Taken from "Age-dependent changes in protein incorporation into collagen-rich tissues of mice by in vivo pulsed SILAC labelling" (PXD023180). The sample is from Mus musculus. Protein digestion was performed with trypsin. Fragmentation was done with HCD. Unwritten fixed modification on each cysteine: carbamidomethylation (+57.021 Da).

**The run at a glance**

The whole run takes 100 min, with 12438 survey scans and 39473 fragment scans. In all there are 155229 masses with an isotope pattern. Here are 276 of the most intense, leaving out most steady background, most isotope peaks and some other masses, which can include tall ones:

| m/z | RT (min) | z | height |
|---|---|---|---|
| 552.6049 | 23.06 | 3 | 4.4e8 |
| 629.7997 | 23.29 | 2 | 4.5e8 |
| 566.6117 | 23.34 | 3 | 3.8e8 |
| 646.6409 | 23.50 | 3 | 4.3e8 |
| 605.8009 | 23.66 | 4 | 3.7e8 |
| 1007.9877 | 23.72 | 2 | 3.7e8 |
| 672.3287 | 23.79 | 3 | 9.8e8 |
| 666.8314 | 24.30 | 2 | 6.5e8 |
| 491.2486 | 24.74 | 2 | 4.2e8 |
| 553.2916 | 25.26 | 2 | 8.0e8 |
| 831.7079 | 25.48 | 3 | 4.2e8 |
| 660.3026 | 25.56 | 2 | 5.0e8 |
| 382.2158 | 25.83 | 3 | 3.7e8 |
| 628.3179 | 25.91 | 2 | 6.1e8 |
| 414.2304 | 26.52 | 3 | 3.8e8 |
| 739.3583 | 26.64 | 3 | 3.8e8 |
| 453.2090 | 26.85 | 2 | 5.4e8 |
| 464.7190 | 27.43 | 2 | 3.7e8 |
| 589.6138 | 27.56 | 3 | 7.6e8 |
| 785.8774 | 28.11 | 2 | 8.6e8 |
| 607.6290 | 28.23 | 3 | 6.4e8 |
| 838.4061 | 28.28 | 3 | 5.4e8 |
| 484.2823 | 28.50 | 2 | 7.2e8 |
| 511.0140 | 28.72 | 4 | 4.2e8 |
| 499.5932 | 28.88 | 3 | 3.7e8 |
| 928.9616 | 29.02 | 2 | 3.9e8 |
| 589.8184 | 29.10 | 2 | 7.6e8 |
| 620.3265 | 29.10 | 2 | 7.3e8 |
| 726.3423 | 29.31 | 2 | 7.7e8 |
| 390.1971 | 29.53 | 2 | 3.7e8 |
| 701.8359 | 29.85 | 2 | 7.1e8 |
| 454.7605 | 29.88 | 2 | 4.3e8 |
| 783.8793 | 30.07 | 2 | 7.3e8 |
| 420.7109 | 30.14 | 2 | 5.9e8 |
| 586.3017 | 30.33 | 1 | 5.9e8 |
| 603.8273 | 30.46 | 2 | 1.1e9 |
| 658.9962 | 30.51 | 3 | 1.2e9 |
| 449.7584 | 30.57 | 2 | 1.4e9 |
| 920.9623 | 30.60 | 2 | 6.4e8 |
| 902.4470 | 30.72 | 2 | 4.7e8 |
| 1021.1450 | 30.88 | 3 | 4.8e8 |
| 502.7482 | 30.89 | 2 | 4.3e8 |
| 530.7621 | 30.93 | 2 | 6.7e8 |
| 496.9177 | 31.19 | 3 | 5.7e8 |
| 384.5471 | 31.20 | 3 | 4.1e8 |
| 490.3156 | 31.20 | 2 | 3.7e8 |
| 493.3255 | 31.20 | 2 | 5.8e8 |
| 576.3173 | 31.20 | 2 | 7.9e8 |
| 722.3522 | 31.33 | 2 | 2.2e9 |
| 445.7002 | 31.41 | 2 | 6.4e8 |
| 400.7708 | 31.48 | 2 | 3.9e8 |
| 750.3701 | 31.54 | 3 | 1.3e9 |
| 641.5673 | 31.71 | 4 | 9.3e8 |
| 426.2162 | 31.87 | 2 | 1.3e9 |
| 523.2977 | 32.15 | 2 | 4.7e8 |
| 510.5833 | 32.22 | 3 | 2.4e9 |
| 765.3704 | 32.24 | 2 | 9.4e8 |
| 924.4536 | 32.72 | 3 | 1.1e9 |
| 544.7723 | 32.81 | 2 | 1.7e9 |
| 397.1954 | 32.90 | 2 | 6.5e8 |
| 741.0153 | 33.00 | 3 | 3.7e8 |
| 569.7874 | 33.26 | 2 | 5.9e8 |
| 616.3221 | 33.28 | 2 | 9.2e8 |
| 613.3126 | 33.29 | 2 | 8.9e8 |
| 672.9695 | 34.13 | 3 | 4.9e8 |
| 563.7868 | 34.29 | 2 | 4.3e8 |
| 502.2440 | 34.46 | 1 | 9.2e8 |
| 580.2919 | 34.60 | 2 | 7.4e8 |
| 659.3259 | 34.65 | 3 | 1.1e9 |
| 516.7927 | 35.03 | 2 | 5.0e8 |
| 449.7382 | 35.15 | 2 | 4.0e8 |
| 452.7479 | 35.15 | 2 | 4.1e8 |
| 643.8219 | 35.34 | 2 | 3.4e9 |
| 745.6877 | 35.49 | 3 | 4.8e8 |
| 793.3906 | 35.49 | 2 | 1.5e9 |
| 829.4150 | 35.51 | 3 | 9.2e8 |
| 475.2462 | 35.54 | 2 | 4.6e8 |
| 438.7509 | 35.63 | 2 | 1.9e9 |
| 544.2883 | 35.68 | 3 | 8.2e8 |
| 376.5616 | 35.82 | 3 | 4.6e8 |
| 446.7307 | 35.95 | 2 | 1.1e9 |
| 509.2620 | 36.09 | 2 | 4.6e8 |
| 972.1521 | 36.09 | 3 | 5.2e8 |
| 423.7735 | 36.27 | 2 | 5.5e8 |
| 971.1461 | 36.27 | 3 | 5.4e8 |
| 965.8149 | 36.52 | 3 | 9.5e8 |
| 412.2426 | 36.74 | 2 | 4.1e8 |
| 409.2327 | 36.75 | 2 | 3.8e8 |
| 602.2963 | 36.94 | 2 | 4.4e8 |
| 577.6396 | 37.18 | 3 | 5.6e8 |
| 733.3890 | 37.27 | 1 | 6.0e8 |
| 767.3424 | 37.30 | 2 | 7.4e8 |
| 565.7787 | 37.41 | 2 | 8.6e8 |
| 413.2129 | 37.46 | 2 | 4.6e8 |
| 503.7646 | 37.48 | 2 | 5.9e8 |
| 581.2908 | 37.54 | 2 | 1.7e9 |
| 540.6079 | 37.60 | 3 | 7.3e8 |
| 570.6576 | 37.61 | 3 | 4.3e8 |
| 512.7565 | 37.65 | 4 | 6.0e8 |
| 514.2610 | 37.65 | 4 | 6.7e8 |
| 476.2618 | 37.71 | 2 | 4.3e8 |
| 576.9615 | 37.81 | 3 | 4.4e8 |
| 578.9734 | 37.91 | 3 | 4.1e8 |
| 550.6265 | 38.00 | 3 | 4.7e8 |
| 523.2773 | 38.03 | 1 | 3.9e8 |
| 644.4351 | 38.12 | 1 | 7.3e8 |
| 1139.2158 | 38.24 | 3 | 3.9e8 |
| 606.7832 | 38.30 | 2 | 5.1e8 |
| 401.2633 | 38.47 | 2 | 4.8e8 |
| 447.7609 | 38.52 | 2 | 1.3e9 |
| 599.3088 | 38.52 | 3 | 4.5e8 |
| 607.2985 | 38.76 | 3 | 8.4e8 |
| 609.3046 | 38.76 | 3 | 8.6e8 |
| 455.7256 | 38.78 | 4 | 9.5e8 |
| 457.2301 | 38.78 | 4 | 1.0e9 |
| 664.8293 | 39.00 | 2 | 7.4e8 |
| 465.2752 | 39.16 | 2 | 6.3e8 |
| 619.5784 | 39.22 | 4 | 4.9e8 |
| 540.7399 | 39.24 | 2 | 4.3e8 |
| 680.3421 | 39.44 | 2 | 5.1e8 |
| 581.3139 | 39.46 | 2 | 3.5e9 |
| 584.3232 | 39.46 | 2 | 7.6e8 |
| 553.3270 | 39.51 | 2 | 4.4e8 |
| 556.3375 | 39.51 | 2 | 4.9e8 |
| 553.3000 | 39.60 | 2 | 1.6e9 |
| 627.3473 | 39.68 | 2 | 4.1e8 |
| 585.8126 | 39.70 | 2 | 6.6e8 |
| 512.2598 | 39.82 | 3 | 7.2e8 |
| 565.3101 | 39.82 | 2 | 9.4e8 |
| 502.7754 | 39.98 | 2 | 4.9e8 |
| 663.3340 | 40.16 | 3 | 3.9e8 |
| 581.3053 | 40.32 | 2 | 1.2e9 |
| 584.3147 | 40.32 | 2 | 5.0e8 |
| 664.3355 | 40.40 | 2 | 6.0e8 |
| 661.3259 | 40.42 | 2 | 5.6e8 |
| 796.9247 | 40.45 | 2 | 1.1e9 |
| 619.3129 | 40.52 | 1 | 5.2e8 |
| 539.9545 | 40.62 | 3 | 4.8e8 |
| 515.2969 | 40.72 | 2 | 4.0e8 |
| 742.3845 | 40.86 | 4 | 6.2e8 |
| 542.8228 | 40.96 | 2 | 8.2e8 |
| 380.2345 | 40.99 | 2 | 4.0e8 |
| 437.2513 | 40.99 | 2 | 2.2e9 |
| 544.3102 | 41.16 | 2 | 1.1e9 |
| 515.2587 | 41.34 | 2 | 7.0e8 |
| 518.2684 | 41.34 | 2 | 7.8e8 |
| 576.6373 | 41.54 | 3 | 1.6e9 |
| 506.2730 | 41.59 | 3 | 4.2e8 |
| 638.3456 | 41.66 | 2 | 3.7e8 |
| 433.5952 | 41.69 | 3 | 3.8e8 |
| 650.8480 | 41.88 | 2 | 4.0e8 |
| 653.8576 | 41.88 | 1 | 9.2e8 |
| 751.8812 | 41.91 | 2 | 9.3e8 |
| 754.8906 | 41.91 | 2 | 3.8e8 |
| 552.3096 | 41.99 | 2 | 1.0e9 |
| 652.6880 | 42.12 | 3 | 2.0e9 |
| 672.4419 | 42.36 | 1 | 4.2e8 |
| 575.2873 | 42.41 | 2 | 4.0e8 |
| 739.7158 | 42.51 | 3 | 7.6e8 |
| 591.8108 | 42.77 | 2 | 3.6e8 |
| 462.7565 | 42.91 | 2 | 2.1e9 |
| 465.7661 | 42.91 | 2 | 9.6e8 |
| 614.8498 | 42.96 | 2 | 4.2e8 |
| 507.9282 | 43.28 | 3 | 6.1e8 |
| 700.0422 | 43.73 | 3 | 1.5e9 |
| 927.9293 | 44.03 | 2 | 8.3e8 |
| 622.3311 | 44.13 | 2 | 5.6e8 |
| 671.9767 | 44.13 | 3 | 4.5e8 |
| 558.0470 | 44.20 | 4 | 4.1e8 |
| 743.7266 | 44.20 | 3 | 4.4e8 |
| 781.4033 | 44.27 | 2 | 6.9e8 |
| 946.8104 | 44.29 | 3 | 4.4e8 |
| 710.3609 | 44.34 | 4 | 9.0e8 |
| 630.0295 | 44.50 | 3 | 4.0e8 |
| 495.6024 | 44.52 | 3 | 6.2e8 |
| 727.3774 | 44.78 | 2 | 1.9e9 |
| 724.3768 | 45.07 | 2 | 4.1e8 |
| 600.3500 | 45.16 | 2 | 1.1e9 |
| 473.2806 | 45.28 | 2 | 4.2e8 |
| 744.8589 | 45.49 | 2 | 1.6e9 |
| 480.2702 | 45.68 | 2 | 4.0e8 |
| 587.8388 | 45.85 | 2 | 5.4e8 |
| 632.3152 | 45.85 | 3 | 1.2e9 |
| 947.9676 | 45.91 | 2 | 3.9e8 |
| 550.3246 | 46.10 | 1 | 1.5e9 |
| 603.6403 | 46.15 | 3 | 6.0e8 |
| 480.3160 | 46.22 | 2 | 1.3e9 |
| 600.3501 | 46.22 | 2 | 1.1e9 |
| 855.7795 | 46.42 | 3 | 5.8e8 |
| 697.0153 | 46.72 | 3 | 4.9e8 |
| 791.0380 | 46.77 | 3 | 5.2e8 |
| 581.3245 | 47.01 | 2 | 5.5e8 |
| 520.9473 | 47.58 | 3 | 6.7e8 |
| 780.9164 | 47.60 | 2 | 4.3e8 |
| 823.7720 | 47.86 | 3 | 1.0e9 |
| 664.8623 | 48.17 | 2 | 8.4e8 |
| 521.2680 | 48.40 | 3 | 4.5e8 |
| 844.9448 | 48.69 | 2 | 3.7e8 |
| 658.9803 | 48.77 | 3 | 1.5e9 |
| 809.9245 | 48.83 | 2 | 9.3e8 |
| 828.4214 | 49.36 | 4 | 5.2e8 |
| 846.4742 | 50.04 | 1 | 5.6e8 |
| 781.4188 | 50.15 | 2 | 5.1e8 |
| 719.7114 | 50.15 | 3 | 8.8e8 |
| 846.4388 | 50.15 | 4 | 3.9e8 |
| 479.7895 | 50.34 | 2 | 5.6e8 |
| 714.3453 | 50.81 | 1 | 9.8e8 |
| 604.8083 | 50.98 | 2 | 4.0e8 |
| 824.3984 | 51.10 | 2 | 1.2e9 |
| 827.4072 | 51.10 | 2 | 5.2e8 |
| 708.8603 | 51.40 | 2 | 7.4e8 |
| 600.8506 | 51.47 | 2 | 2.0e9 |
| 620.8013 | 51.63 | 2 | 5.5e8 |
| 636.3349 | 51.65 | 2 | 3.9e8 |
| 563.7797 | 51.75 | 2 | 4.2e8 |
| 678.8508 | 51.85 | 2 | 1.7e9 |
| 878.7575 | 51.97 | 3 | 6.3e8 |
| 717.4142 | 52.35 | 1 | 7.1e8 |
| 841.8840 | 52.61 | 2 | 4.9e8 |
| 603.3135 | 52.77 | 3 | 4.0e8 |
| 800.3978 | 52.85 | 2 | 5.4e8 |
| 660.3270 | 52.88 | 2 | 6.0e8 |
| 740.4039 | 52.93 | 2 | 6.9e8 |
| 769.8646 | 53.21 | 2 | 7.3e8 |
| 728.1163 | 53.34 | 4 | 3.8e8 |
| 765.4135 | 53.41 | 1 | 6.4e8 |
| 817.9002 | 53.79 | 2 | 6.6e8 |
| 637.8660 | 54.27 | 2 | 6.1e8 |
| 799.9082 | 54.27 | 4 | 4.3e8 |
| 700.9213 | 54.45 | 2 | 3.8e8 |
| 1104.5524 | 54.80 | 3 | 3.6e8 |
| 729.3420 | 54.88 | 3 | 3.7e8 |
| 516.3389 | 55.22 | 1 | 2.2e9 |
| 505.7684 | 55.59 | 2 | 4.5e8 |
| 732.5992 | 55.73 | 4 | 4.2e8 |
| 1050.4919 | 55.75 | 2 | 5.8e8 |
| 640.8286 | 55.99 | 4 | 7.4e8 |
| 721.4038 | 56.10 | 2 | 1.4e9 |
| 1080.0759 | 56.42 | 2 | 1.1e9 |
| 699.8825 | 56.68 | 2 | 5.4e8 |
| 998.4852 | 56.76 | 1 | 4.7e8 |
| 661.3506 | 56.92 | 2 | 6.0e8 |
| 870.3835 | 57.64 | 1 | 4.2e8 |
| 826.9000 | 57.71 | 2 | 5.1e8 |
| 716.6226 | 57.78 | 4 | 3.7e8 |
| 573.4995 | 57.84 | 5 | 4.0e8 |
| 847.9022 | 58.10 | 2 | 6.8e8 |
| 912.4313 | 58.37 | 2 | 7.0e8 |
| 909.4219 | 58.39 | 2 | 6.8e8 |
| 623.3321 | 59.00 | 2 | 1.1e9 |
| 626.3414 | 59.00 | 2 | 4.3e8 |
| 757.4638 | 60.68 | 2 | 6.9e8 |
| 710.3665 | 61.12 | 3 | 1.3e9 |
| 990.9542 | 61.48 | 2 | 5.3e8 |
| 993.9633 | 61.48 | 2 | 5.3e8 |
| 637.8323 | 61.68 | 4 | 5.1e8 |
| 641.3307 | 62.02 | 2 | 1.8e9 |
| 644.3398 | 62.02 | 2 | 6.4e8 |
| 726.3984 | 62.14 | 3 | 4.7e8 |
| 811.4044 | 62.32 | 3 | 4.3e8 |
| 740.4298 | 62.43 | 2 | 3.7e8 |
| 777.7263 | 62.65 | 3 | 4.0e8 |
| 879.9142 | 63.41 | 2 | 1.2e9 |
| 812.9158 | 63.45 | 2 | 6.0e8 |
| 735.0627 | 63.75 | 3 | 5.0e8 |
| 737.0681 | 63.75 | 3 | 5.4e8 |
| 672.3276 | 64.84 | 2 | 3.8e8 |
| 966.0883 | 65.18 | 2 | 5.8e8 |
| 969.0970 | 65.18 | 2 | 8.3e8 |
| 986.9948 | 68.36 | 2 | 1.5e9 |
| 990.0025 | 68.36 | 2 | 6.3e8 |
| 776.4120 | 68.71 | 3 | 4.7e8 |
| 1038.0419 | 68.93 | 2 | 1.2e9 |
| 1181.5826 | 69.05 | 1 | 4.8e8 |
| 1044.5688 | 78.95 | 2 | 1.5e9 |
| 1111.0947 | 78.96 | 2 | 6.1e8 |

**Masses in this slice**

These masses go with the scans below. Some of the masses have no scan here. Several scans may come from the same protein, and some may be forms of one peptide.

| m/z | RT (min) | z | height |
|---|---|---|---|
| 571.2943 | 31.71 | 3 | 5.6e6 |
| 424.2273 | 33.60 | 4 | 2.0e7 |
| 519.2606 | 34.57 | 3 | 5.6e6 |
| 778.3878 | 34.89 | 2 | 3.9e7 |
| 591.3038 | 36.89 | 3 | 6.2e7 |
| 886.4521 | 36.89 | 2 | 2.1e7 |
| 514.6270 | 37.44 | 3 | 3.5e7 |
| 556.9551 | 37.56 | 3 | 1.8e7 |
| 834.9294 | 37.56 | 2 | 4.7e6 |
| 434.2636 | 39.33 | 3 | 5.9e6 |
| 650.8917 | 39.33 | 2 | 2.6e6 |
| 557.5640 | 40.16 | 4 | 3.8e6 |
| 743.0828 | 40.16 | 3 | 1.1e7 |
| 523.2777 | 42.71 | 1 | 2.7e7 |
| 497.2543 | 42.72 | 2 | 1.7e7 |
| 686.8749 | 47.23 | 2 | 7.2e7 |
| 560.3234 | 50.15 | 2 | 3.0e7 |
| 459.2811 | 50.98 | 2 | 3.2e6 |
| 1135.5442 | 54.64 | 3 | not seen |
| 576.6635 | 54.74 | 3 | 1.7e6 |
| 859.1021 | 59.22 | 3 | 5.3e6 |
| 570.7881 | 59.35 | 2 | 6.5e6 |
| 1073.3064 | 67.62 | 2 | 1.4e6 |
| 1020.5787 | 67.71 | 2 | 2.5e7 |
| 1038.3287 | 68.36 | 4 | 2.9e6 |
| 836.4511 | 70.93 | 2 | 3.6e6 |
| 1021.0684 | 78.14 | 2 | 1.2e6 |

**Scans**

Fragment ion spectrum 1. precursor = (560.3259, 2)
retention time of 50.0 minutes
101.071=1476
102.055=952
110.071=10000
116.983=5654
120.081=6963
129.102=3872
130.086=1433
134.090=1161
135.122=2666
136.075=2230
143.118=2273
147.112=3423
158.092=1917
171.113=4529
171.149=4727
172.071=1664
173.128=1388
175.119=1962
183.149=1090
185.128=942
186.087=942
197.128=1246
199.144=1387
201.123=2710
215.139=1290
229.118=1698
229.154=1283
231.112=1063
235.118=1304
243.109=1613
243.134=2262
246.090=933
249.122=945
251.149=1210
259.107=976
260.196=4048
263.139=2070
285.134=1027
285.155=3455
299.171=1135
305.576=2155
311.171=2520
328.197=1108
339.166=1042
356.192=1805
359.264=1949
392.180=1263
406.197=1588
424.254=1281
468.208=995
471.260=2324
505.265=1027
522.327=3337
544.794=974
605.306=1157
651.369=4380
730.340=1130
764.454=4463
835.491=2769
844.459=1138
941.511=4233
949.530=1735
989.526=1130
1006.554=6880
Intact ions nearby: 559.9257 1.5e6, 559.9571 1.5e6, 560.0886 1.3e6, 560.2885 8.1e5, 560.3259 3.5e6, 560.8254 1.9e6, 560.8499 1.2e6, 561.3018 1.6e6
Likeliest peptide: IGNALEYVLK
Est. probability: 99%
Ions assigned:
102.06: imm(E)
129.10: y1-18
130.09: y1-17
136.08: imm(Y)
143.12: a2
147.11: y1
171.11: b2
243.11: internal-GNA
260.20: y2
285.16: b3
299.17: internal-NAL
328.20: a4
339.17: b4-17
356.19: b4
359.26: y3
392.18: internal-EYV
406.20: internal-LEY
505.27: internal-LEYV
522.33: y4
651.37: y5
764.45: y6
835.49: y7
949.53: y8
989.53: y9-17
1006.55: y9

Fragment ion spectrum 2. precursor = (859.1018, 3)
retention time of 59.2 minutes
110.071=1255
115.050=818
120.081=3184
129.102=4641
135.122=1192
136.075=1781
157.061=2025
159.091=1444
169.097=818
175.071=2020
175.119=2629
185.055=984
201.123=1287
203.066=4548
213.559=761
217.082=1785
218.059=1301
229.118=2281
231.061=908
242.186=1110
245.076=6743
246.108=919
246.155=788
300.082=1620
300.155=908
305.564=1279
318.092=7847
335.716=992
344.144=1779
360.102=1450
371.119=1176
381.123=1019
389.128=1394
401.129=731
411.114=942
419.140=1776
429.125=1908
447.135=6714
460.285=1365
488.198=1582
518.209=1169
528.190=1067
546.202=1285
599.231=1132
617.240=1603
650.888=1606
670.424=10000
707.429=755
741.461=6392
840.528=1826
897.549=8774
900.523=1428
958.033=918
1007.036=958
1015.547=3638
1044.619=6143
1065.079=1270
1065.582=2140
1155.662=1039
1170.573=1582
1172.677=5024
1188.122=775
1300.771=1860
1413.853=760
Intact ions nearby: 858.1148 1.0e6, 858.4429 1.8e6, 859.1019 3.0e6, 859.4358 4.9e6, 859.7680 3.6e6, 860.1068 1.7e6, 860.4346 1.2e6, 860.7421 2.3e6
Likeliest peptide: SDDEVDDSAVELKQFGVAPLTIAR
Est. probability: 99%
Ions assigned:
120.08: imm(F)
169.10: internal-AP
175.07: a2
175.12: y1
185.06: b2-18
201.12: internal-EV-28
203.07: b2
217.08: internal-DE-28
229.12: internal-EV
231.06: internal-DD
242.19: internal-LK
245.08: internal-DE
246.16: y2
300.08: b3-18
300.16: internal-AVE
318.09: b3
335.72: y6^2
344.14: internal-DEV
360.10: internal-DDE
389.13: internal-DDSA
419.14: a4
429.13: b4-18
447.14: b4
460.29: y4
518.21: a5
528.19: b5-18
546.20: b5
650.89: y12^2
670.42: y6
707.43: y13^2
741.46: y7
840.53: y8
897.55: y9
900.52: y17^2
958.03: y18^2
1007.04: y19-17^2
1015.55: y19^2
1044.62: y10
1065.08: y20^2
1065.58: y20^2 13C
1172.68: y11
1300.77: y12
1413.85: y13

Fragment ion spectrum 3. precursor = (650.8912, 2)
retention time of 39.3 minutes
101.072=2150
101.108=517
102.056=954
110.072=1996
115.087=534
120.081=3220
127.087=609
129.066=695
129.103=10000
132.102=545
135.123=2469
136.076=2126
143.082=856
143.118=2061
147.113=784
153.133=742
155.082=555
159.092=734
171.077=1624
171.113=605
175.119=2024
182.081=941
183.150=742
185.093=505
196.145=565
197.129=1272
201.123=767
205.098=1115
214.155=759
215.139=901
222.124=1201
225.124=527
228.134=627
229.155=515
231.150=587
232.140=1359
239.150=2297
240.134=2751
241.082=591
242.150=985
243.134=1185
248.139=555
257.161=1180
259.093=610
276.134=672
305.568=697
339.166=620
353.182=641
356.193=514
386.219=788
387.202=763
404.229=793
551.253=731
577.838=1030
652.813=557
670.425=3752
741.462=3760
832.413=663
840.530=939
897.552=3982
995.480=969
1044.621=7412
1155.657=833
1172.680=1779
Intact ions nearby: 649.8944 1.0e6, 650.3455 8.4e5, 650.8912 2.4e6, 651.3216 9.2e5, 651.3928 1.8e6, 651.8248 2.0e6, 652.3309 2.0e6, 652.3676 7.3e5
Relative to scan 2, this peptide measures about 1274.52 Da lighter. Shared peaks include scan 2's y1, y6, y7, y8, y9, y10 and y11.
Likeliest peptide: KQFGVAPLTIAR
Est. probability: 99%
Ions assigned:
101.07: imm(Q)
101.11: a1
120.08: imm(F)
143.12: internal-VA-28
171.11: internal-VA
175.12: y1
197.13: internal-LT-18
205.10: internal-FG
215.14: internal-LT
228.13: internal-GVA
239.15: b2-18
240.13: b2-17
248.14: internal-QF-28
257.16: b2
276.13: internal-QF
356.19: b7-17^2
386.22: b3-18
387.20: b3-17
404.23: b3
577.84: y11-18^2
670.43: y6
741.46: y7
840.53: y8
897.55: y9
1044.62: y10
1155.66: y11-17
1172.68: y11

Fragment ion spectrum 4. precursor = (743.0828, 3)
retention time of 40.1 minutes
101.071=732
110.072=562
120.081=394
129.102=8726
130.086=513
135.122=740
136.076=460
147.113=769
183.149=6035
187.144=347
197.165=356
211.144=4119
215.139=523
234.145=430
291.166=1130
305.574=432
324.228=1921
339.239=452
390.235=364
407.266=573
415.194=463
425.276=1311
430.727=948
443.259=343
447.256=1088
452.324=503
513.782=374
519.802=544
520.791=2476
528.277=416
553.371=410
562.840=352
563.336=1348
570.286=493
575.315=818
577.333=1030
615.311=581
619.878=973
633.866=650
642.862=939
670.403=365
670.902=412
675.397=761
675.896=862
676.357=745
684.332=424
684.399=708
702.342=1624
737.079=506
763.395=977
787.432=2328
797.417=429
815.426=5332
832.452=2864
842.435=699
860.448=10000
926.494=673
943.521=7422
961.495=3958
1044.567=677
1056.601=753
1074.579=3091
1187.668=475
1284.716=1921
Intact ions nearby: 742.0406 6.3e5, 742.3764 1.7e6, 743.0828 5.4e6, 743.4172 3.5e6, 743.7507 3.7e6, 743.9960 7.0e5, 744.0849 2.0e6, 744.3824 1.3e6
Likeliest peptide: REELSSLKPILTPSTGAGVGSK
Est. probability: 99%
Ions assigned:
129.10: y1-18
130.09: y1-17
147.11: y1
183.15: internal-PI-28
187.14: internal-LT-28
211.14: internal-PI
215.14: internal-LT
234.15: y2
291.17: y3
324.23: internal-PIL
339.24: internal-LKP
390.24: y4
415.19: b3
425.28: internal-PILT
430.73: y10^2
447.26: y5
452.32: internal-LKPI
520.79: b9^2
528.28: b4
575.32: y7
577.33: b10^2
615.31: b5
642.86: y14^2
675.40: b12-18^2
675.90: b12-18^2 13C
676.36: y8
684.33: b6-18
684.40: b12^2
702.34: b6
737.08: precursor-18^3
763.40: y9
787.43: a7
797.42: b7-18
815.43: b7
842.44: y10-18
860.45: y10
926.49: b8-17
943.52: b8
961.50: y11
1074.58: y12
1187.67: y13
1284.72: y14

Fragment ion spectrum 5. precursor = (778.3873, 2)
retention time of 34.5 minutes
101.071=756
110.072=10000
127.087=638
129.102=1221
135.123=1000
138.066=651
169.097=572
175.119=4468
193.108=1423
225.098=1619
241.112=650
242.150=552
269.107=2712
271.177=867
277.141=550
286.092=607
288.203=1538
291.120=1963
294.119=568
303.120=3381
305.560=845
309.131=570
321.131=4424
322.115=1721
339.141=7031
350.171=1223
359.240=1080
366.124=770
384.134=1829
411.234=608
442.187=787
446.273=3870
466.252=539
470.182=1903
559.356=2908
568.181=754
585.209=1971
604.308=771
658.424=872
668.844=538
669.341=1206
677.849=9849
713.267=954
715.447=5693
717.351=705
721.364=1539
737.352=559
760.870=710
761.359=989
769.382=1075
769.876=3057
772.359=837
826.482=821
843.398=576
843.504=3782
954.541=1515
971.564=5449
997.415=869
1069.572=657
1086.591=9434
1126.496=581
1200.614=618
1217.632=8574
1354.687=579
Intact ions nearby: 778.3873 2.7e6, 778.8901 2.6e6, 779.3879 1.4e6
Likeliest peptide: NSHMDQQGVISAIR
Est. probability: 99%
Ions assigned:
101.07: imm(Q)
110.07: imm(H)
175.12: y1
225.10: internal-SH
241.11: internal-HM-28
269.11: internal-HM
271.18: y2-17
288.20: y2
321.13: b3-18
322.12: b3-17
339.14: b3
359.24: y3
384.13: internal-HMD
442.19: a4
446.27: y4
470.18: b4
559.36: y5
568.18: b5-17
585.21: b5
658.42: y6
668.84: y12-18^2
669.34: y12-17^2
677.85: y12^2
713.27: b6
715.45: y7
721.36: y13^2
769.38: precursor-18^2
769.88: precursor-17^2
826.48: y8-17
843.50: y8
954.54: y9-17
971.56: y9
997.42: b9
1069.57: y10-17
1086.59: y10
1200.61: y11-17
1217.63: y11
1354.69: y12

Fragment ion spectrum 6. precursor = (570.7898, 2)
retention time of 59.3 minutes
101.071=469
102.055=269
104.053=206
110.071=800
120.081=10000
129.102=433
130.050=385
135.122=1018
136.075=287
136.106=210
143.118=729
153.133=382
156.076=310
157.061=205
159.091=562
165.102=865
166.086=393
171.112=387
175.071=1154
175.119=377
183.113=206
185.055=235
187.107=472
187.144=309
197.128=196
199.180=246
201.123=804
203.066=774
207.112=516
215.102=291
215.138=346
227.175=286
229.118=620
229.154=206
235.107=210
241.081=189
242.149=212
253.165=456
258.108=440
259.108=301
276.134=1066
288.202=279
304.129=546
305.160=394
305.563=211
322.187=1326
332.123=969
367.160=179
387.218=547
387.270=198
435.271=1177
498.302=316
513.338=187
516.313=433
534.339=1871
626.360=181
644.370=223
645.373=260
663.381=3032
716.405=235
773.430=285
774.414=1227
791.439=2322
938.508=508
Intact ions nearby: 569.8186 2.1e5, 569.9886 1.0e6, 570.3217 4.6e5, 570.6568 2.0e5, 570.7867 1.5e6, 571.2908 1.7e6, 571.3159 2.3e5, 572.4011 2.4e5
Likeliest peptide: DSFQEVLRF
Est. probability: 99%
Ions assigned:
101.07: imm(Q)
102.06: imm(E)
120.08: imm(F)
166.09: y1
175.07: a2
185.06: b2-18
201.12: internal-EV-28
203.07: b2
207.11: internal-SF-28
229.12: internal-EV
235.11: internal-SF
258.11: internal-QE
276.13: internal-FQ
305.16: y2-17
322.19: y2
332.12: b3-18
387.22: y6-18^2
435.27: y3
498.30: internal-EVLR
534.34: y4
645.37: y5-18
663.38: y5
773.43: y6-18
774.41: y6-17
791.44: y6
938.51: y7

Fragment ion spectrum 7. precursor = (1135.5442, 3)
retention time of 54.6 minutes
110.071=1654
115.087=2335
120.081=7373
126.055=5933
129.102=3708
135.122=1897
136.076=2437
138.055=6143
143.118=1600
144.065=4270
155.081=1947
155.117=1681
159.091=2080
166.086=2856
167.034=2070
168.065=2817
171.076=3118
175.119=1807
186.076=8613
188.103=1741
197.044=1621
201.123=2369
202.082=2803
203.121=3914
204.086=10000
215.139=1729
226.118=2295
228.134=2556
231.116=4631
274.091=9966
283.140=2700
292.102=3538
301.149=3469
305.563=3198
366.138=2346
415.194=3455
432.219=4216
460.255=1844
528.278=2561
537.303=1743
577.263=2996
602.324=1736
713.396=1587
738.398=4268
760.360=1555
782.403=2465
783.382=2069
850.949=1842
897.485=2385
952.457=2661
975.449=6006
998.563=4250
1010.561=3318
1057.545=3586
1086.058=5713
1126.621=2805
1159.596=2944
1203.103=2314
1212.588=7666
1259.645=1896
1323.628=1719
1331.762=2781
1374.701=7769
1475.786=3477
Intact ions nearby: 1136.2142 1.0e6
Likeliest peptide: no confident match

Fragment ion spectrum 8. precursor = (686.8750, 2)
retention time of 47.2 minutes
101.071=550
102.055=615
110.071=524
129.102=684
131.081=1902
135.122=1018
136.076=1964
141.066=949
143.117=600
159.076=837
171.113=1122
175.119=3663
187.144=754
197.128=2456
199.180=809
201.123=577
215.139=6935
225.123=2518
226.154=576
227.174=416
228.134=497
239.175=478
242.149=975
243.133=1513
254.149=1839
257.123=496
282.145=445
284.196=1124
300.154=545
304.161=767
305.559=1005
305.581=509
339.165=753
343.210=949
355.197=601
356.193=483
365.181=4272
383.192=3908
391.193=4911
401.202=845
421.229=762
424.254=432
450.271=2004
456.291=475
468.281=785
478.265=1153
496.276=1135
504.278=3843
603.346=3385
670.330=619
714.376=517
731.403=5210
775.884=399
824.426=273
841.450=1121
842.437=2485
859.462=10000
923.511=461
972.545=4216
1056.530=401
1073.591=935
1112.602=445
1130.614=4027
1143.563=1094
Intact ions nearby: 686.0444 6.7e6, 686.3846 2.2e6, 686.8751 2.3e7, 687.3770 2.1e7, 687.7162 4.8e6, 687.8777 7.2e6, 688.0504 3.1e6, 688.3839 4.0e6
Likeliest peptide: ELGTIQQVISER
Est. probability: 99%
Ions assigned:
101.07: imm(Q)
102.06: a1
131.08: internal-GT-28
141.07: internal-GT-18
143.12: internal-LG-28
159.08: internal-GT
171.11: internal-LG
175.12: y1
201.12: internal-IS
215.14: a2
225.12: b2-18
228.13: internal-QV
242.15: internal-IQ
243.13: b2
257.12: internal-QQ
282.15: b3-18
300.15: b3
304.16: y2
356.19: internal-QQV
383.19: b4-18
391.19: y3
401.20: b4
421.23: y7-18^2
478.27: y8-17^2
496.28: b5-18
504.28: y4
603.35: y5
714.38: y6-17
731.40: y6
841.45: y7-18
842.44: y7-17
859.46: y7
972.55: y8
1073.59: y9
1112.60: y10-18
1130.61: y10

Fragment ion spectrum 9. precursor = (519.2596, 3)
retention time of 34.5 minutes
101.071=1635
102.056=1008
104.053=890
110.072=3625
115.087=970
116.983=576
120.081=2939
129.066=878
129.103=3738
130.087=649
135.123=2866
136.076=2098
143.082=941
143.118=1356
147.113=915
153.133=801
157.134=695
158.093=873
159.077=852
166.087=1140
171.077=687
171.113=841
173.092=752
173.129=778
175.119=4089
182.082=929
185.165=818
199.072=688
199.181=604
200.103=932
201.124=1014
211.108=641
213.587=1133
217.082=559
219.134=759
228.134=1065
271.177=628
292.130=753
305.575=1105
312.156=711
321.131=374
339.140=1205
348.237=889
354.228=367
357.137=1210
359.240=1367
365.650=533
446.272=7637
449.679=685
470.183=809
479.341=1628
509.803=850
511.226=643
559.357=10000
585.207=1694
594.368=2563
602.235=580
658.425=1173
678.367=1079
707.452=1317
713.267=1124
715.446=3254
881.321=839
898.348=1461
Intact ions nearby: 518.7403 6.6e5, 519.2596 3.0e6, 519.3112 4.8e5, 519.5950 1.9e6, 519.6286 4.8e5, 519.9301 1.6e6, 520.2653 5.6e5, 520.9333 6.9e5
Same neutral mass as scan 5, in a different charge state and at about the same time. The peaks in common include scan 5's b5, b6, y1, y3, y4, y5, y6 and y7.
Likeliest peptide: NSHMDQQGVISAIR
Est. probability: 99%
Ions assigned:
101.07: imm(Q)
104.05: imm(M)
110.07: imm(H)
158.09: y1-17
159.08: internal-SA
173.13: internal-IS-28
175.12: y1
201.12: internal-IS
271.18: y2-17
321.13: b3-18
339.14: b3
357.14: b6^2
359.24: y3
446.27: y4
449.68: b8^2
470.18: b4
559.36: y5
585.21: b5
658.43: y6
713.27: b6
715.45: y7
881.32: b8-17
898.35: b8

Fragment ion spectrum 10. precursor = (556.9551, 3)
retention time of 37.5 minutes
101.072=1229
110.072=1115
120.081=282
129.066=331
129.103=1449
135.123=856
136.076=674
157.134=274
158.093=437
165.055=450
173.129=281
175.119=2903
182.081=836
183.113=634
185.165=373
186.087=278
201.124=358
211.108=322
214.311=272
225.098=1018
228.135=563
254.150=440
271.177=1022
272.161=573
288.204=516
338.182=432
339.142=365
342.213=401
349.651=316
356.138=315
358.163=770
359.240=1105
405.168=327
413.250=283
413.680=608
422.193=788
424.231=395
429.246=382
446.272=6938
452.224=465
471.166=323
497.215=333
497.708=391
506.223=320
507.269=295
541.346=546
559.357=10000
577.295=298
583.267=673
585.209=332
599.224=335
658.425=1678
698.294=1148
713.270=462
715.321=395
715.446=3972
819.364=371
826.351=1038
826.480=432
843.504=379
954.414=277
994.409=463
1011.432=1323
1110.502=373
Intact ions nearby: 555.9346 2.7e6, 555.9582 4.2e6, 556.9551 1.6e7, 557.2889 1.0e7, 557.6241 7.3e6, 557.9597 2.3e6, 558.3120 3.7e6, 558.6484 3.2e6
Compared with scan 5, this peptide measures about 113.08 Da heavier. Recurring here: scan 5's y1, y2, y3, y4, y5, y6, y7 and y8. Shifted by that mass: scan 5's b3 to 452.22 (b4 here), b4 to 583.27 (b5 here), b5 to 698.29 (b6 here), b6 to 826.35 (b7 here), b9 to 1110.50 (b10 here).
Likeliest peptide: LNSHMDQQGVISAIR
Est. probability: 99%
Ions assigned:
101.07: imm(Q)
110.07: imm(H)
158.09: y1-17
173.13: internal-IS-28
175.12: y1
183.11: internal-IS-18
186.09: internal-QG
201.12: internal-IS
211.11: b2-17
225.10: internal-SH
228.14: b2
254.15: internal-ISA-18
271.18: y2-17
272.16: internal-ISA
288.20: y2
339.14: internal-NSH
342.21: y3-17
349.65: b6^2
356.14: internal-SHM
359.24: y3
405.17: b7-17^2
413.25: y8-18^2
413.68: b7^2
424.23: a4
429.25: y4-17
446.27: y4
452.22: b4
471.17: internal-SHMD
497.22: b9-18^2
497.71: b9-17^2
506.22: b9^2
541.35: y5-18
559.36: y5
583.27: b5
658.43: y6
698.29: b6
715.45: y7
826.35: b7
826.48: y8-17
843.50: y8
954.41: b8
994.41: b9-17
1011.43: b9
1110.50: b10

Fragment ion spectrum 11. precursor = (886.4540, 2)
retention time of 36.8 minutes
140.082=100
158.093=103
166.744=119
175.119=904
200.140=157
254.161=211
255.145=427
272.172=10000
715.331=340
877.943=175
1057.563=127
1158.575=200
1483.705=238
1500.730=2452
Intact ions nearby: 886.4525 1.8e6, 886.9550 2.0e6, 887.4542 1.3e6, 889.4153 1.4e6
Likeliest peptide: NIDRTDLQTITNDPR
Est. probability: 60%
Ions assigned:
158.09: y1-17
175.12: y1
200.14: a2
254.16: y2-18
255.15: y2-17
272.17: y2
715.33: b6
877.94: precursor-17^2
1057.56: y9
1483.71: b13-17
1500.73: b13

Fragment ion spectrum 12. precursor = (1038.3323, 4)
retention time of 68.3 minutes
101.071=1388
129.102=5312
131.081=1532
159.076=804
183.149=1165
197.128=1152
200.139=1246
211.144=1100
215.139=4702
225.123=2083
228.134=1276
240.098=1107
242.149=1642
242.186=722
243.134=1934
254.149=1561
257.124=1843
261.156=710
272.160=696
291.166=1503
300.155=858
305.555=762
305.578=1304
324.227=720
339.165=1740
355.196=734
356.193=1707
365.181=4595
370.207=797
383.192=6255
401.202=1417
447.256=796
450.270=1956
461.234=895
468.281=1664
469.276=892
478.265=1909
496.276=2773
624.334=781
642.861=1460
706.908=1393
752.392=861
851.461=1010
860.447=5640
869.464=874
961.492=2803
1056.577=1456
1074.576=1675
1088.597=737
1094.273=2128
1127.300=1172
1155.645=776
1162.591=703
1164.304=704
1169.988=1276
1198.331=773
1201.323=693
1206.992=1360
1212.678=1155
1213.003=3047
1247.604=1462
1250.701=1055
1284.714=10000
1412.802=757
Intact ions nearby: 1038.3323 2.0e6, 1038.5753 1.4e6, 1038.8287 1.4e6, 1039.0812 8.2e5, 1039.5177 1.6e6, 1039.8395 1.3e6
Likeliest peptide: ELGTIQQVISERVIQLNREELSSLKPILTPSTGAGVGSK as its M+2 isotope
Est. probability: 85%
Ions assigned:
101.07: imm(Q)
129.10: y1-18
131.08: internal-GT-28
159.08: internal-GT
183.15: internal-PI-28
200.14: internal-QV-28
211.14: internal-PI
215.14: a2
225.12: b2-18
228.13: internal-QV
242.15: internal-IQ
242.19: internal-LK
243.13: b2
257.12: internal-QQ
272.16: a3
291.17: y3
300.16: b3
324.23: internal-PIL
356.19: internal-QQV
370.21: internal-IQQ
383.19: b4-18
401.20: b4
447.26: y5
469.28: internal-IQQV
496.28: b5-18
624.33: b6-18
642.86: y14^2
706.91: y15^2
752.39: b7-18
851.46: b8-18
860.45: y10
869.46: b8
961.49: y11
1074.58: y12
1284.71: y14
1412.80: y15

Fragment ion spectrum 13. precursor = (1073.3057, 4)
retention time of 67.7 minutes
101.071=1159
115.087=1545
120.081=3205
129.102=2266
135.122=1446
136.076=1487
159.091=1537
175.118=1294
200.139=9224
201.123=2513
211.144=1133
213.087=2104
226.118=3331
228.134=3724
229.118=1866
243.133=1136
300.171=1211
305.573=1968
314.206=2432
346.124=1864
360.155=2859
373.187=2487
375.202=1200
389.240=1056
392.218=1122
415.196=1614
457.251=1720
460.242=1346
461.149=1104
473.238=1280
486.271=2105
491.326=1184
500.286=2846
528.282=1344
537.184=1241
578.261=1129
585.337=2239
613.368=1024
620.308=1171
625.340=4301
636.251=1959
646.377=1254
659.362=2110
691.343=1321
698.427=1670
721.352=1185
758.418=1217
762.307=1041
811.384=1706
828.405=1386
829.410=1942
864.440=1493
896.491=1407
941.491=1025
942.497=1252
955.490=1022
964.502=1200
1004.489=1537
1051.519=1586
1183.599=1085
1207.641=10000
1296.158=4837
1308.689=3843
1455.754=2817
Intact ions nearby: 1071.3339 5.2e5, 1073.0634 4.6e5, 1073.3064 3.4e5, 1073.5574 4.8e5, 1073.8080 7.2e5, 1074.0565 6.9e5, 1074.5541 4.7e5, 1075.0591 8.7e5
Likeliest peptide: NIFQRPLGSRIEEGVPQFLVLISSGKSDDEVDDSAVELK as its M+3 isotope
Est. probability: 55%
Ions assigned:
101.07: imm(Q)
120.08: imm(F)
129.10: y1-18
200.14: a2
228.13: b2
314.21: internal-LIS
373.19: internal-PQF
375.20: b3
389.24: y3
486.27: internal-PQFL
585.34: internal-PQFLV
646.38: y6
659.36: b5
698.43: internal-PQFLVL
864.44: y24^3
1183.60: y22^2
1296.16: y24^2

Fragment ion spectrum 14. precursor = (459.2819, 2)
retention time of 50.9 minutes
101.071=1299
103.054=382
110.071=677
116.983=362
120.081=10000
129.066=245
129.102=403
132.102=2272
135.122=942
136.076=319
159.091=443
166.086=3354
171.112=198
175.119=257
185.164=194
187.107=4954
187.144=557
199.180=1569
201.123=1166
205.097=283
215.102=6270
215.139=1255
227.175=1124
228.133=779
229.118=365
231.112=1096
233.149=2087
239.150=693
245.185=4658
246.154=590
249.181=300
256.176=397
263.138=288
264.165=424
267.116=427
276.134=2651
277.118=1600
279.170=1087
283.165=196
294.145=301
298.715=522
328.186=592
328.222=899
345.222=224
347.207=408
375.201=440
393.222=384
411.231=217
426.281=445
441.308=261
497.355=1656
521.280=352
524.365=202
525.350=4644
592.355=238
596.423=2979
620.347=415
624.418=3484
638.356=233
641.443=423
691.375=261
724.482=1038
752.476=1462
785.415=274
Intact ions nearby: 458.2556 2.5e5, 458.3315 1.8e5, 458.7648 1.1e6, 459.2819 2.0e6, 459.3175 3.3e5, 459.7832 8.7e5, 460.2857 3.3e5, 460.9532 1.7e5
Likeliest peptide: VRIGVVQF
Est. probability: 98%
Ions assigned:
101.07: imm(Q)
120.08: imm(F)
166.09: y1
239.15: b2-17
256.18: b2
276.13: y2-18
277.12: y2-17
294.15: y2
375.20: y3-18
426.28: b4
497.36: a5
525.35: b5
596.42: a6
624.42: b6
724.48: a7
752.48: b7

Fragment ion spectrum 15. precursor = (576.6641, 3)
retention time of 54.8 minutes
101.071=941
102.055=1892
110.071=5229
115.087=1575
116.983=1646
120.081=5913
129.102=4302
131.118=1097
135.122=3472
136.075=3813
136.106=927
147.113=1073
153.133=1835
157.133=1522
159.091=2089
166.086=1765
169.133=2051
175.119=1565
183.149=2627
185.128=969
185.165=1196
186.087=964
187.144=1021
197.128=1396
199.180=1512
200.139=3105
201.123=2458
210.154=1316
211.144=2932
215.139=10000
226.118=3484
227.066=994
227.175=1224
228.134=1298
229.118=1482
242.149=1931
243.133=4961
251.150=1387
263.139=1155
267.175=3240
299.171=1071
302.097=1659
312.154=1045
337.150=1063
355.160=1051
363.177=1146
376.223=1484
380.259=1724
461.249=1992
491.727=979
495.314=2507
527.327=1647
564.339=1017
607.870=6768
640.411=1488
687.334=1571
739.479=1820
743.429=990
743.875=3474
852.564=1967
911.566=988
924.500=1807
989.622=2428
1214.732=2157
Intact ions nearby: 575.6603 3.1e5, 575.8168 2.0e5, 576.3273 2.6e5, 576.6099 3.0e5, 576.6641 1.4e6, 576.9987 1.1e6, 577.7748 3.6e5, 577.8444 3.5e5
Likeliest peptide: IEDGVPQHLVLFLGGK[Label:13C(6)]
Est. probability: 99%
Ions assigned:
101.07: imm(Q)
102.06: imm(E)
110.07: imm(H)
120.08: imm(F)
135.12: y1-18
136.11: y1-17
153.13: y1
169.13: internal-VP-28
197.13: internal-VP
210.15: y2
215.14: a2
226.12: internal-PQ
228.13: internal-LGG
243.13: b2
251.15: internal-HL
267.18: y3
302.10: internal-EDG
363.18: internal-PQH
380.26: y4
495.31: y9^2
527.33: y5
607.87: y11^2
640.41: y6
739.48: y7
743.43: y14^2
852.56: y8
989.62: y9
1214.73: y11

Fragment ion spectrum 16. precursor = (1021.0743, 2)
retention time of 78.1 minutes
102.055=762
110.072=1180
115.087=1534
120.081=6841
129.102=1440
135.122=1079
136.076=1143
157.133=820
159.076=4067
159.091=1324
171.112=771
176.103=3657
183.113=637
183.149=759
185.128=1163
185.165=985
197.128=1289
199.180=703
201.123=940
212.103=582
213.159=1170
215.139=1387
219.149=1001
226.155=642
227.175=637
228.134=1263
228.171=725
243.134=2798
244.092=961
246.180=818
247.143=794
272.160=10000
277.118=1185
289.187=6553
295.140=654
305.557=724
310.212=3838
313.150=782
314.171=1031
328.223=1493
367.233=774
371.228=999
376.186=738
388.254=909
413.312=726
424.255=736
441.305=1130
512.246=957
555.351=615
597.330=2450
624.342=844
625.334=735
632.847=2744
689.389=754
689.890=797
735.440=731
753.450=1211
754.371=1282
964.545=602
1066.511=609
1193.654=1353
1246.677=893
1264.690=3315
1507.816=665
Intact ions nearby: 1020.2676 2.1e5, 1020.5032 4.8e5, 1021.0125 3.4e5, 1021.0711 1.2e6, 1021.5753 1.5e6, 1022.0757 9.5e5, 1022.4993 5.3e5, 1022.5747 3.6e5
Likeliest peptide: LTLLGGPTPNTGAALEFVLR[Deamidated]
Est. probability: 90%
Ions assigned:
102.06: imm(E)
120.08: imm(F)
157.13: internal-AL-28
159.08: y1-17
171.11: internal-LG
176.10: y1
185.13: internal-AL
185.17: internal-VL-28
197.13: b2-18
199.18: internal-LL-28
212.10: internal-PN
213.16: internal-VL
215.14: b2
219.15: internal-FV-28
227.18: internal-LL
228.13: internal-LGG
243.13: internal-LE
247.14: internal-FV
272.16: y2-17
277.12: internal-EF
289.19: y2
295.14: internal-TPN-18
310.21: b3-18
313.15: internal-TPN
314.17: internal-ALE
328.22: b3
371.23: y3-17
376.19: internal-EFV
388.25: y3
413.31: a4
441.31: b4
512.25: internal-PNTGAA
555.35: b6
735.44: b8-18
753.45: b8
964.55: b10
1193.65: b13
1246.68: b14-18
1264.69: b14

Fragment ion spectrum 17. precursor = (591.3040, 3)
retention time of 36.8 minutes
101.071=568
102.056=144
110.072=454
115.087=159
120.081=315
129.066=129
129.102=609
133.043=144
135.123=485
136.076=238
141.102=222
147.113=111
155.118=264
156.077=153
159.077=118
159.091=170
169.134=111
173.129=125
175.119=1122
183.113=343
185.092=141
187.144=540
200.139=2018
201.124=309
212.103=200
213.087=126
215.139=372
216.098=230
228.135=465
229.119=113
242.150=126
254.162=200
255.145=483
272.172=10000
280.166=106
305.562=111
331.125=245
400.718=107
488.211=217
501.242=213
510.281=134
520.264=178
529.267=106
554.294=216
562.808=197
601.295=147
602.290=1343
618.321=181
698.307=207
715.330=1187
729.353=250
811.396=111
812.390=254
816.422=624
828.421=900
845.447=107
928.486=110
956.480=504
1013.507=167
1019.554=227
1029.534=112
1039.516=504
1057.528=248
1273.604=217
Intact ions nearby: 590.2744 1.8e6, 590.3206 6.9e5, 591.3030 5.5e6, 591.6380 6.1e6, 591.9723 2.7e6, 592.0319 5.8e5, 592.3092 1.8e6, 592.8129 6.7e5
Likeliest peptide: NIDRTDLQTITNDPR
Est. probability: 99%
Ions assigned:
101.07: imm(Q)
175.12: y1
185.09: internal-DP-28
187.14: internal-TI-28
200.14: a2
201.12: internal-ID-28
213.09: internal-DP
215.14: internal-TI
216.10: internal-TN
228.14: b2
229.12: internal-ID
242.15: internal-LQ
254.16: y2-18
255.15: y2-17
272.17: y2
331.13: internal-TND
488.21: internal-DRTD
501.24: y4
520.26: b9-18^2
529.27: b9^2
602.29: y5
698.31: b6-17
811.40: b7-17
816.42: y7
828.42: b7
928.49: a8
956.48: b8
1029.53: a9
1039.52: b9-18
1057.53: b9

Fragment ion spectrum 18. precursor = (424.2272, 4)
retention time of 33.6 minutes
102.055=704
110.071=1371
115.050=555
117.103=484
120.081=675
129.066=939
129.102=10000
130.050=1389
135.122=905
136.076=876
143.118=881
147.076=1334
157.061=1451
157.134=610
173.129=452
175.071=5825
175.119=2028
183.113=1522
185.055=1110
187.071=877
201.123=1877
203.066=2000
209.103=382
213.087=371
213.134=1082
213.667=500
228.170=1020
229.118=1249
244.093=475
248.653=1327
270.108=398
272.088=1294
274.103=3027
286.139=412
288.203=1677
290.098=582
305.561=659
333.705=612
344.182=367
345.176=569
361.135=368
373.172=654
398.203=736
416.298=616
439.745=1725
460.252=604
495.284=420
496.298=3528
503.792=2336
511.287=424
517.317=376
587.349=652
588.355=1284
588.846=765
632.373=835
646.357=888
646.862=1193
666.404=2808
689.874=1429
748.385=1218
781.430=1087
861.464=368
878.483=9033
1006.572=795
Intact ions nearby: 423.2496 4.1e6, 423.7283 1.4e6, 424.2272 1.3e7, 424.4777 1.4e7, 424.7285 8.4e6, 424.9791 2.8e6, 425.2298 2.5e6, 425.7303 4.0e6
Likeliest peptide: IDSSDAVKPDGIAHIR
Est. probability: 99%
Ions assigned:
110.07: imm(H)
147.08: internal-SS-28
157.06: internal-SS-18
175.07: internal-SS
175.12: y1
185.06: internal-DS-18
187.07: internal-DA
201.12: a2
203.07: internal-DS
209.10: internal-AH
213.09: internal-PD
213.13: y3^2
228.17: internal-VK
229.12: b2
248.65: y4^2
270.11: internal-PDG
272.09: internal-DSS-18
274.10: internal-SDA
286.14: internal-DAV
288.20: y2
290.10: internal-DSS
333.71: y6^2
361.14: internal-SSDA
373.17: internal-SDAV
398.20: internal-KPDG
439.75: y8^2
460.25: y13^3
495.28: y9-17^2
496.30: y4
503.79: y9^2
588.85: y11^2
646.36: y12^2
646.86: y12^2 13C
666.40: y6
689.87: y13^2
781.43: y7
861.46: y8-17
878.48: y8
1006.57: y9

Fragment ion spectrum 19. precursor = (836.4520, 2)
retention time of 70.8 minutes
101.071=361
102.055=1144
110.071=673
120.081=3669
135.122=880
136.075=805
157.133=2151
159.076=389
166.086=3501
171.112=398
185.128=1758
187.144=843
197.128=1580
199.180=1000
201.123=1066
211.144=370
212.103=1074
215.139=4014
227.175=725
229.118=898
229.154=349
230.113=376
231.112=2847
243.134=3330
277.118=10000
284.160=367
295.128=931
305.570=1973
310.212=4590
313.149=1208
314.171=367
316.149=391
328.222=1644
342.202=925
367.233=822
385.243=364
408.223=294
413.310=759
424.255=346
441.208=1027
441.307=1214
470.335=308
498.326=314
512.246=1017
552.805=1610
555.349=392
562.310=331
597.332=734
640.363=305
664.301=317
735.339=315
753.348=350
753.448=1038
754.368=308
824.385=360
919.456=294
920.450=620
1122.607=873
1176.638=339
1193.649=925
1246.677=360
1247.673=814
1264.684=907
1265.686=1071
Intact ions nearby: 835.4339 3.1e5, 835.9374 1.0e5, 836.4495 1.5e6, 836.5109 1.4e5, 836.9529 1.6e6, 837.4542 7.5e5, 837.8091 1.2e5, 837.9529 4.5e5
Compared with scan 16, this peptide measures about 369.24 Da lighter. Recurring here: scan 16's b2, b3, b4, b6, b8, b13 and b14.
Likeliest peptide: LTLLGGPTPNTGAALEF
Est. probability: 99%
Ions assigned:
102.06: imm(E)
120.08: imm(F)
157.13: internal-AL-28
159.08: internal-TG
166.09: y1
171.11: internal-LG
185.13: internal-AL
187.14: a2
197.13: b2-18
199.18: internal-LL-28
212.10: internal-PN
215.14: b2
227.18: internal-LL
230.11: internal-TGA
243.13: internal-LE
277.12: y2-18
295.13: y2
310.21: b3-18
313.15: internal-TPN
314.17: internal-ALE
328.22: b3
385.24: internal-TLLG
413.31: a4
441.21: internal-PNTGA
441.31: b4
470.34: a5
498.33: b5
512.25: internal-PNTGAA
555.35: b6
753.45: b8
919.46: y9
1122.61: b12
1193.65: b13
1246.68: b14-18
1264.68: b14
1265.69: b14 13C

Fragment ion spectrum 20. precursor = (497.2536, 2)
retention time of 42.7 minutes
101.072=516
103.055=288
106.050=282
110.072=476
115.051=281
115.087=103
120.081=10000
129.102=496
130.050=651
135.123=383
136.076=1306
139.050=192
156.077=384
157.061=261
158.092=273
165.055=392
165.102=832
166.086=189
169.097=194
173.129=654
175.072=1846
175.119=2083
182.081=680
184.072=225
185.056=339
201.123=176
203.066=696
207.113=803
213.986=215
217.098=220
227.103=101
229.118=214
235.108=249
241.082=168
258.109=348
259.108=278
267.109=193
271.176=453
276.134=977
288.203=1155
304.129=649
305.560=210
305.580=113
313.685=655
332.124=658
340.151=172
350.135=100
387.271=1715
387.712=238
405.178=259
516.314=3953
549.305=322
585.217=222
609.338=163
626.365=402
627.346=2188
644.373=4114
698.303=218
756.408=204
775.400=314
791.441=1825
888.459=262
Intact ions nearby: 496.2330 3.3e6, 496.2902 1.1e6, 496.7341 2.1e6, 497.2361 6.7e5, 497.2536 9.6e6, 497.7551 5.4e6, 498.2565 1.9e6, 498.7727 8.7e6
Compared with scan 6, this peptide measures about 147.07 Da lighter. The peaks in common include scan 6's b2. Moved by the same mass: that scan's y2 to 175.12 (y1 here), y3 to 288.20 (y2 here), y4 to 387.27 (y3 here), y5 to 516.31 (y4 here), y6 to 644.37 (y5 here).
Likeliest peptide: DSFQEVLR
Est. probability: 99%
Ions assigned:
101.07: imm(Q)
120.08: imm(F)
158.09: y1-17
175.07: a2
175.12: y1
185.06: b2-18
201.12: internal-EV-28
203.07: b2
207.11: internal-SF-28
217.10: internal-SF-18
229.12: internal-EV
235.11: internal-SF
258.11: internal-QE
271.18: y2-17
276.13: internal-FQ
288.20: y2
313.69: y5-18^2
332.12: b3-18
350.14: b3
387.27: y3
387.71: y6-17^2
405.18: internal-FQE
516.31: y4
626.37: y5-18
627.35: y5-17
644.37: y5
791.44: y6

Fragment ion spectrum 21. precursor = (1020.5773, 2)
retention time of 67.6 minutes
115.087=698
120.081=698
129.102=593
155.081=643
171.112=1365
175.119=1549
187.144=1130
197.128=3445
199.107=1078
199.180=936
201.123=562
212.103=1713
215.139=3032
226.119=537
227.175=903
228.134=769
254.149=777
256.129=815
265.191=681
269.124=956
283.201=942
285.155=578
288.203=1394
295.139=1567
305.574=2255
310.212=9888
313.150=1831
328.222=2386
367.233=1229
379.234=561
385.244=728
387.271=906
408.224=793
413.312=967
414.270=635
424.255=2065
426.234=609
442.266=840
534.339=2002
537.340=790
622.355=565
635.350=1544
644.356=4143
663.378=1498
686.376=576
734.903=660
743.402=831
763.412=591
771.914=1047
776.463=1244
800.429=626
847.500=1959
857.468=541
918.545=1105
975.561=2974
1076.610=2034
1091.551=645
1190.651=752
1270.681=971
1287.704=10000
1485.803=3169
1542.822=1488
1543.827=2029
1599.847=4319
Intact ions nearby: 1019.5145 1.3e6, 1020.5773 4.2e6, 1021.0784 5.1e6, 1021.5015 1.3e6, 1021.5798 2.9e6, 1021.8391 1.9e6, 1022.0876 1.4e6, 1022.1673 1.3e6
Relative to scan 16, this peptide measures about 0.99 Da lighter. Recurring here: scan 16's b2 and b3. Shifted by that mass: that scan's y3 to 387.27.
Likeliest peptide: LTLLGGPTPNTGAALEFVLR
Est. probability: 99%
Ions assigned:
120.08: imm(F)
155.08: internal-GP
171.11: internal-LG
175.12: y1
187.14: a2
197.13: b2-18
199.11: internal-PT
199.18: internal-LL-28
212.10: internal-PN
215.14: b2
227.18: internal-LL
228.13: internal-LGG
256.13: internal-GPT
288.20: y2
295.14: internal-TPN-18
310.21: b3-18
313.15: internal-TPN
328.22: b3
385.24: internal-TLLG
387.27: y3
534.34: y4
537.34: b6-18
635.35: y12-18^2
644.36: y12^2
663.38: y5
743.40: y14^2
771.91: y15^2
776.46: y6
800.43: y16^2
847.50: y7
918.55: y8
975.56: y9
1076.61: y10
1190.65: y11
1270.68: y12-17
1287.70: y12
1485.80: y14
1542.82: y15
1543.83: y15 13C
1599.85: y16

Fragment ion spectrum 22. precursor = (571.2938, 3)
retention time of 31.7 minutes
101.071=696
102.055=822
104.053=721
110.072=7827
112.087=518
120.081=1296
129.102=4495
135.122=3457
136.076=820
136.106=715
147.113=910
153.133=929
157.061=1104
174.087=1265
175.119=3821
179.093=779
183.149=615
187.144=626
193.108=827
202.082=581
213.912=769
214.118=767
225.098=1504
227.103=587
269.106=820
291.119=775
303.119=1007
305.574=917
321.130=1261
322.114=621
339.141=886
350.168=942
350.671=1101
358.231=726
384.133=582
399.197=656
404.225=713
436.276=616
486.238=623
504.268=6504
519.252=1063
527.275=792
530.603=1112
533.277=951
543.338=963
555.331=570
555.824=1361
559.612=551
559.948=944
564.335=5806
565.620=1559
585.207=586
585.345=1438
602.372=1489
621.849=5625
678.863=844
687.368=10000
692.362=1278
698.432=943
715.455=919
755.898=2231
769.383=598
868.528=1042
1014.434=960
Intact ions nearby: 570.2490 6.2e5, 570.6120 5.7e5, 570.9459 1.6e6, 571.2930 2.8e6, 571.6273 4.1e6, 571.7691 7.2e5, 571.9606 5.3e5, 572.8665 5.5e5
Compared with scan 5, this peptide measures about 156.10 Da heavier. Shared peaks include that scan's b3, b5 and y1. Moved by the same mass, divided by the ion's charge: that scan's y4 to 602.37 (y5 here), y5 to 715.46 (y6 here), y12^2 to 755.90 (y13^2 here).
Likeliest peptide: NSHMDQQGVISAIRR
Est. probability: 99%
Ions assigned:
101.07: imm(Q)
104.05: imm(M)
110.07: imm(H)
112.09: imm(R-17)
174.09: a2
175.12: y1
202.08: b2
225.10: internal-SH
269.11: internal-HM
321.13: b3-18
322.11: b3-17
339.14: b3
358.23: y6^2
384.13: internal-HMD
436.28: y8^2
504.27: y13^3
533.28: y14^3
555.33: y10-18^2
555.82: y10-17^2
564.34: y10^2
565.62: precursor-17^3
585.21: b5
585.35: y5-17
602.37: y5
621.85: y11^2
687.37: y12^2
698.43: y6-17
715.46: y6
755.90: y13^2
769.38: b14^2

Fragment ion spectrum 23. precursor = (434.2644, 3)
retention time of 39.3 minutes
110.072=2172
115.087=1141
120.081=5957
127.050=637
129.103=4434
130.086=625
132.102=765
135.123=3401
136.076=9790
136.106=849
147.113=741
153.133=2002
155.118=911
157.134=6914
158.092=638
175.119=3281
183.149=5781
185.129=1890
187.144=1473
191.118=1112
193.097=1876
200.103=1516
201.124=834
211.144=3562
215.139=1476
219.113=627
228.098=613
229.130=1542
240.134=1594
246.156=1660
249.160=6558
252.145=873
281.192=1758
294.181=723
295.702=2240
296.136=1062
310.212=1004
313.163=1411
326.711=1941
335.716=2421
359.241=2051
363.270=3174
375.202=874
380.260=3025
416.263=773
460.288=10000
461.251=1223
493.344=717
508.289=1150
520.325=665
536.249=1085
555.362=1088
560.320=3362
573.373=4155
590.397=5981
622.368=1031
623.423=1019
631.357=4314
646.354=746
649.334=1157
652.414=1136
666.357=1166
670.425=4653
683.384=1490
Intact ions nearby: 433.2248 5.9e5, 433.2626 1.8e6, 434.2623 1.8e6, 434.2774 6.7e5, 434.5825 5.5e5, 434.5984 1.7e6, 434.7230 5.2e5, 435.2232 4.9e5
Relative to scan 2, this peptide measures about 1274.51 Da lighter. Recurring here: that scan's y1, y2, y4, y6 and y6^2.
Likeliest peptide: KQFGVAPLTIAR
Est. probability: 99%
Ions assigned:
120.08: b2-18^2
158.09: y1-17
175.12: y1
229.13: y2-17
240.13: b2-17
246.16: y2
326.71: y6-18^2
335.72: y6^2
359.24: y3
375.20: internal-FGVA
460.29: y4
461.25: b4
555.36: y5-18
560.32: b5
573.37: y5
631.36: b6
652.41: y6-18
670.43: y6

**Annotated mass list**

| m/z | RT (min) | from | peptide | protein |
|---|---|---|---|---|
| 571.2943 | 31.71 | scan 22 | NSHMDQQGVISAIRR | Col6a3 |
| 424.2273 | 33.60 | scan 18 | IDSSDAVKPDGIAHIR | Col6a3 |
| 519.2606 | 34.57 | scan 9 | NSHMDQQGVISAIR | Col6a3 |
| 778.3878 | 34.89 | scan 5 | NSHMDQQGVISAIR | Col6a3 |
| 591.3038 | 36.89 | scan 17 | NIDRTDLQTITNDPR | Col6a3 |
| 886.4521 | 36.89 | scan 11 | NIDRTDLQTITNDPR (uncertain) | Col6a3, if the peptide is right |
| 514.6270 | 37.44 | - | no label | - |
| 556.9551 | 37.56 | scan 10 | LNSHMDQQGVISAIR | Col6a3 |
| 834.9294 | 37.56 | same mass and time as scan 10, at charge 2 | LNSHMDQQGVISAIR | Col6a3 |
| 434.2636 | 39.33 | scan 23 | KQFGVAPLTIAR | Col6a3 |
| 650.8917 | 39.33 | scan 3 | KQFGVAPLTIAR | Col6a3 |
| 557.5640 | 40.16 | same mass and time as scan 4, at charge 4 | REELSSLKPILTPSTGAGVGSK | Col6a3 |
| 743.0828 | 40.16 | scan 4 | REELSSLKPILTPSTGAGVGSK | Col6a3 |
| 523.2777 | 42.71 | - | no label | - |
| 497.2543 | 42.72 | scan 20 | DSFQEVLR | Col6a3 |
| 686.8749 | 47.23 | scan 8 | ELGTIQQVISER | Col6a3 |
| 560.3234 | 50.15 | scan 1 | IGNALEYVLK | Col6a3 |
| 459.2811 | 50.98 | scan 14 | VRIGVVQF | Col6a3 |
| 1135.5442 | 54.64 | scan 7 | no label | - |
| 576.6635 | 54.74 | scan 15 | IEDGVPQHLVLFLGGK[Label:13C(6)] | Col6a3 |
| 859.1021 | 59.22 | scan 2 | SDDEVDDSAVELKQFGVAPLTIAR | Col6a3 |
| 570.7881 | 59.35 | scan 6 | DSFQEVLRF | Col6a3 |
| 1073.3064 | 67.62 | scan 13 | NIFQRPLGSRIEEGVPQFLVLISSGKSDDEVDDSAVELK as its M+3 isotope (uncertain) | Col6a3, if the peptide is right |
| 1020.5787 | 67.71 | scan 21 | LTLLGGPTPNTGAALEFVLR | Col6a3 |
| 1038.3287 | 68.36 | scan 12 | ELGTIQQVISERVIQLNREELSSLKPILTPSTGAGVGSK as its M+2 isotope | Col6a3 |
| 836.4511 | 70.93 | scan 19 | LTLLGGPTPNTGAALEF | Col6a3 |
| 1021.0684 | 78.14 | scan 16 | LTLLGGPTPNTGAALEFVLR[Deamidated] | Col6a3 |

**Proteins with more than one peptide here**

- Scans 1, 2, 3, 4, 5, 6, 8, 9, 10, 12, 14, 15, 16, 17, 18, 19, 20, 21, 22 and 23: 17 peptides of Collagen alpha-3(VI) chain (Col6a3, E9PWQ3). These scans cover residues 1079-1114, 1190-1228, 1309-1318, 1345-1368, 1438-1453, 1470-1477, 1533-1548, 1574-1588 and 1650-1658 of its 3284 residues. Scans 11 and 13 may belong here too.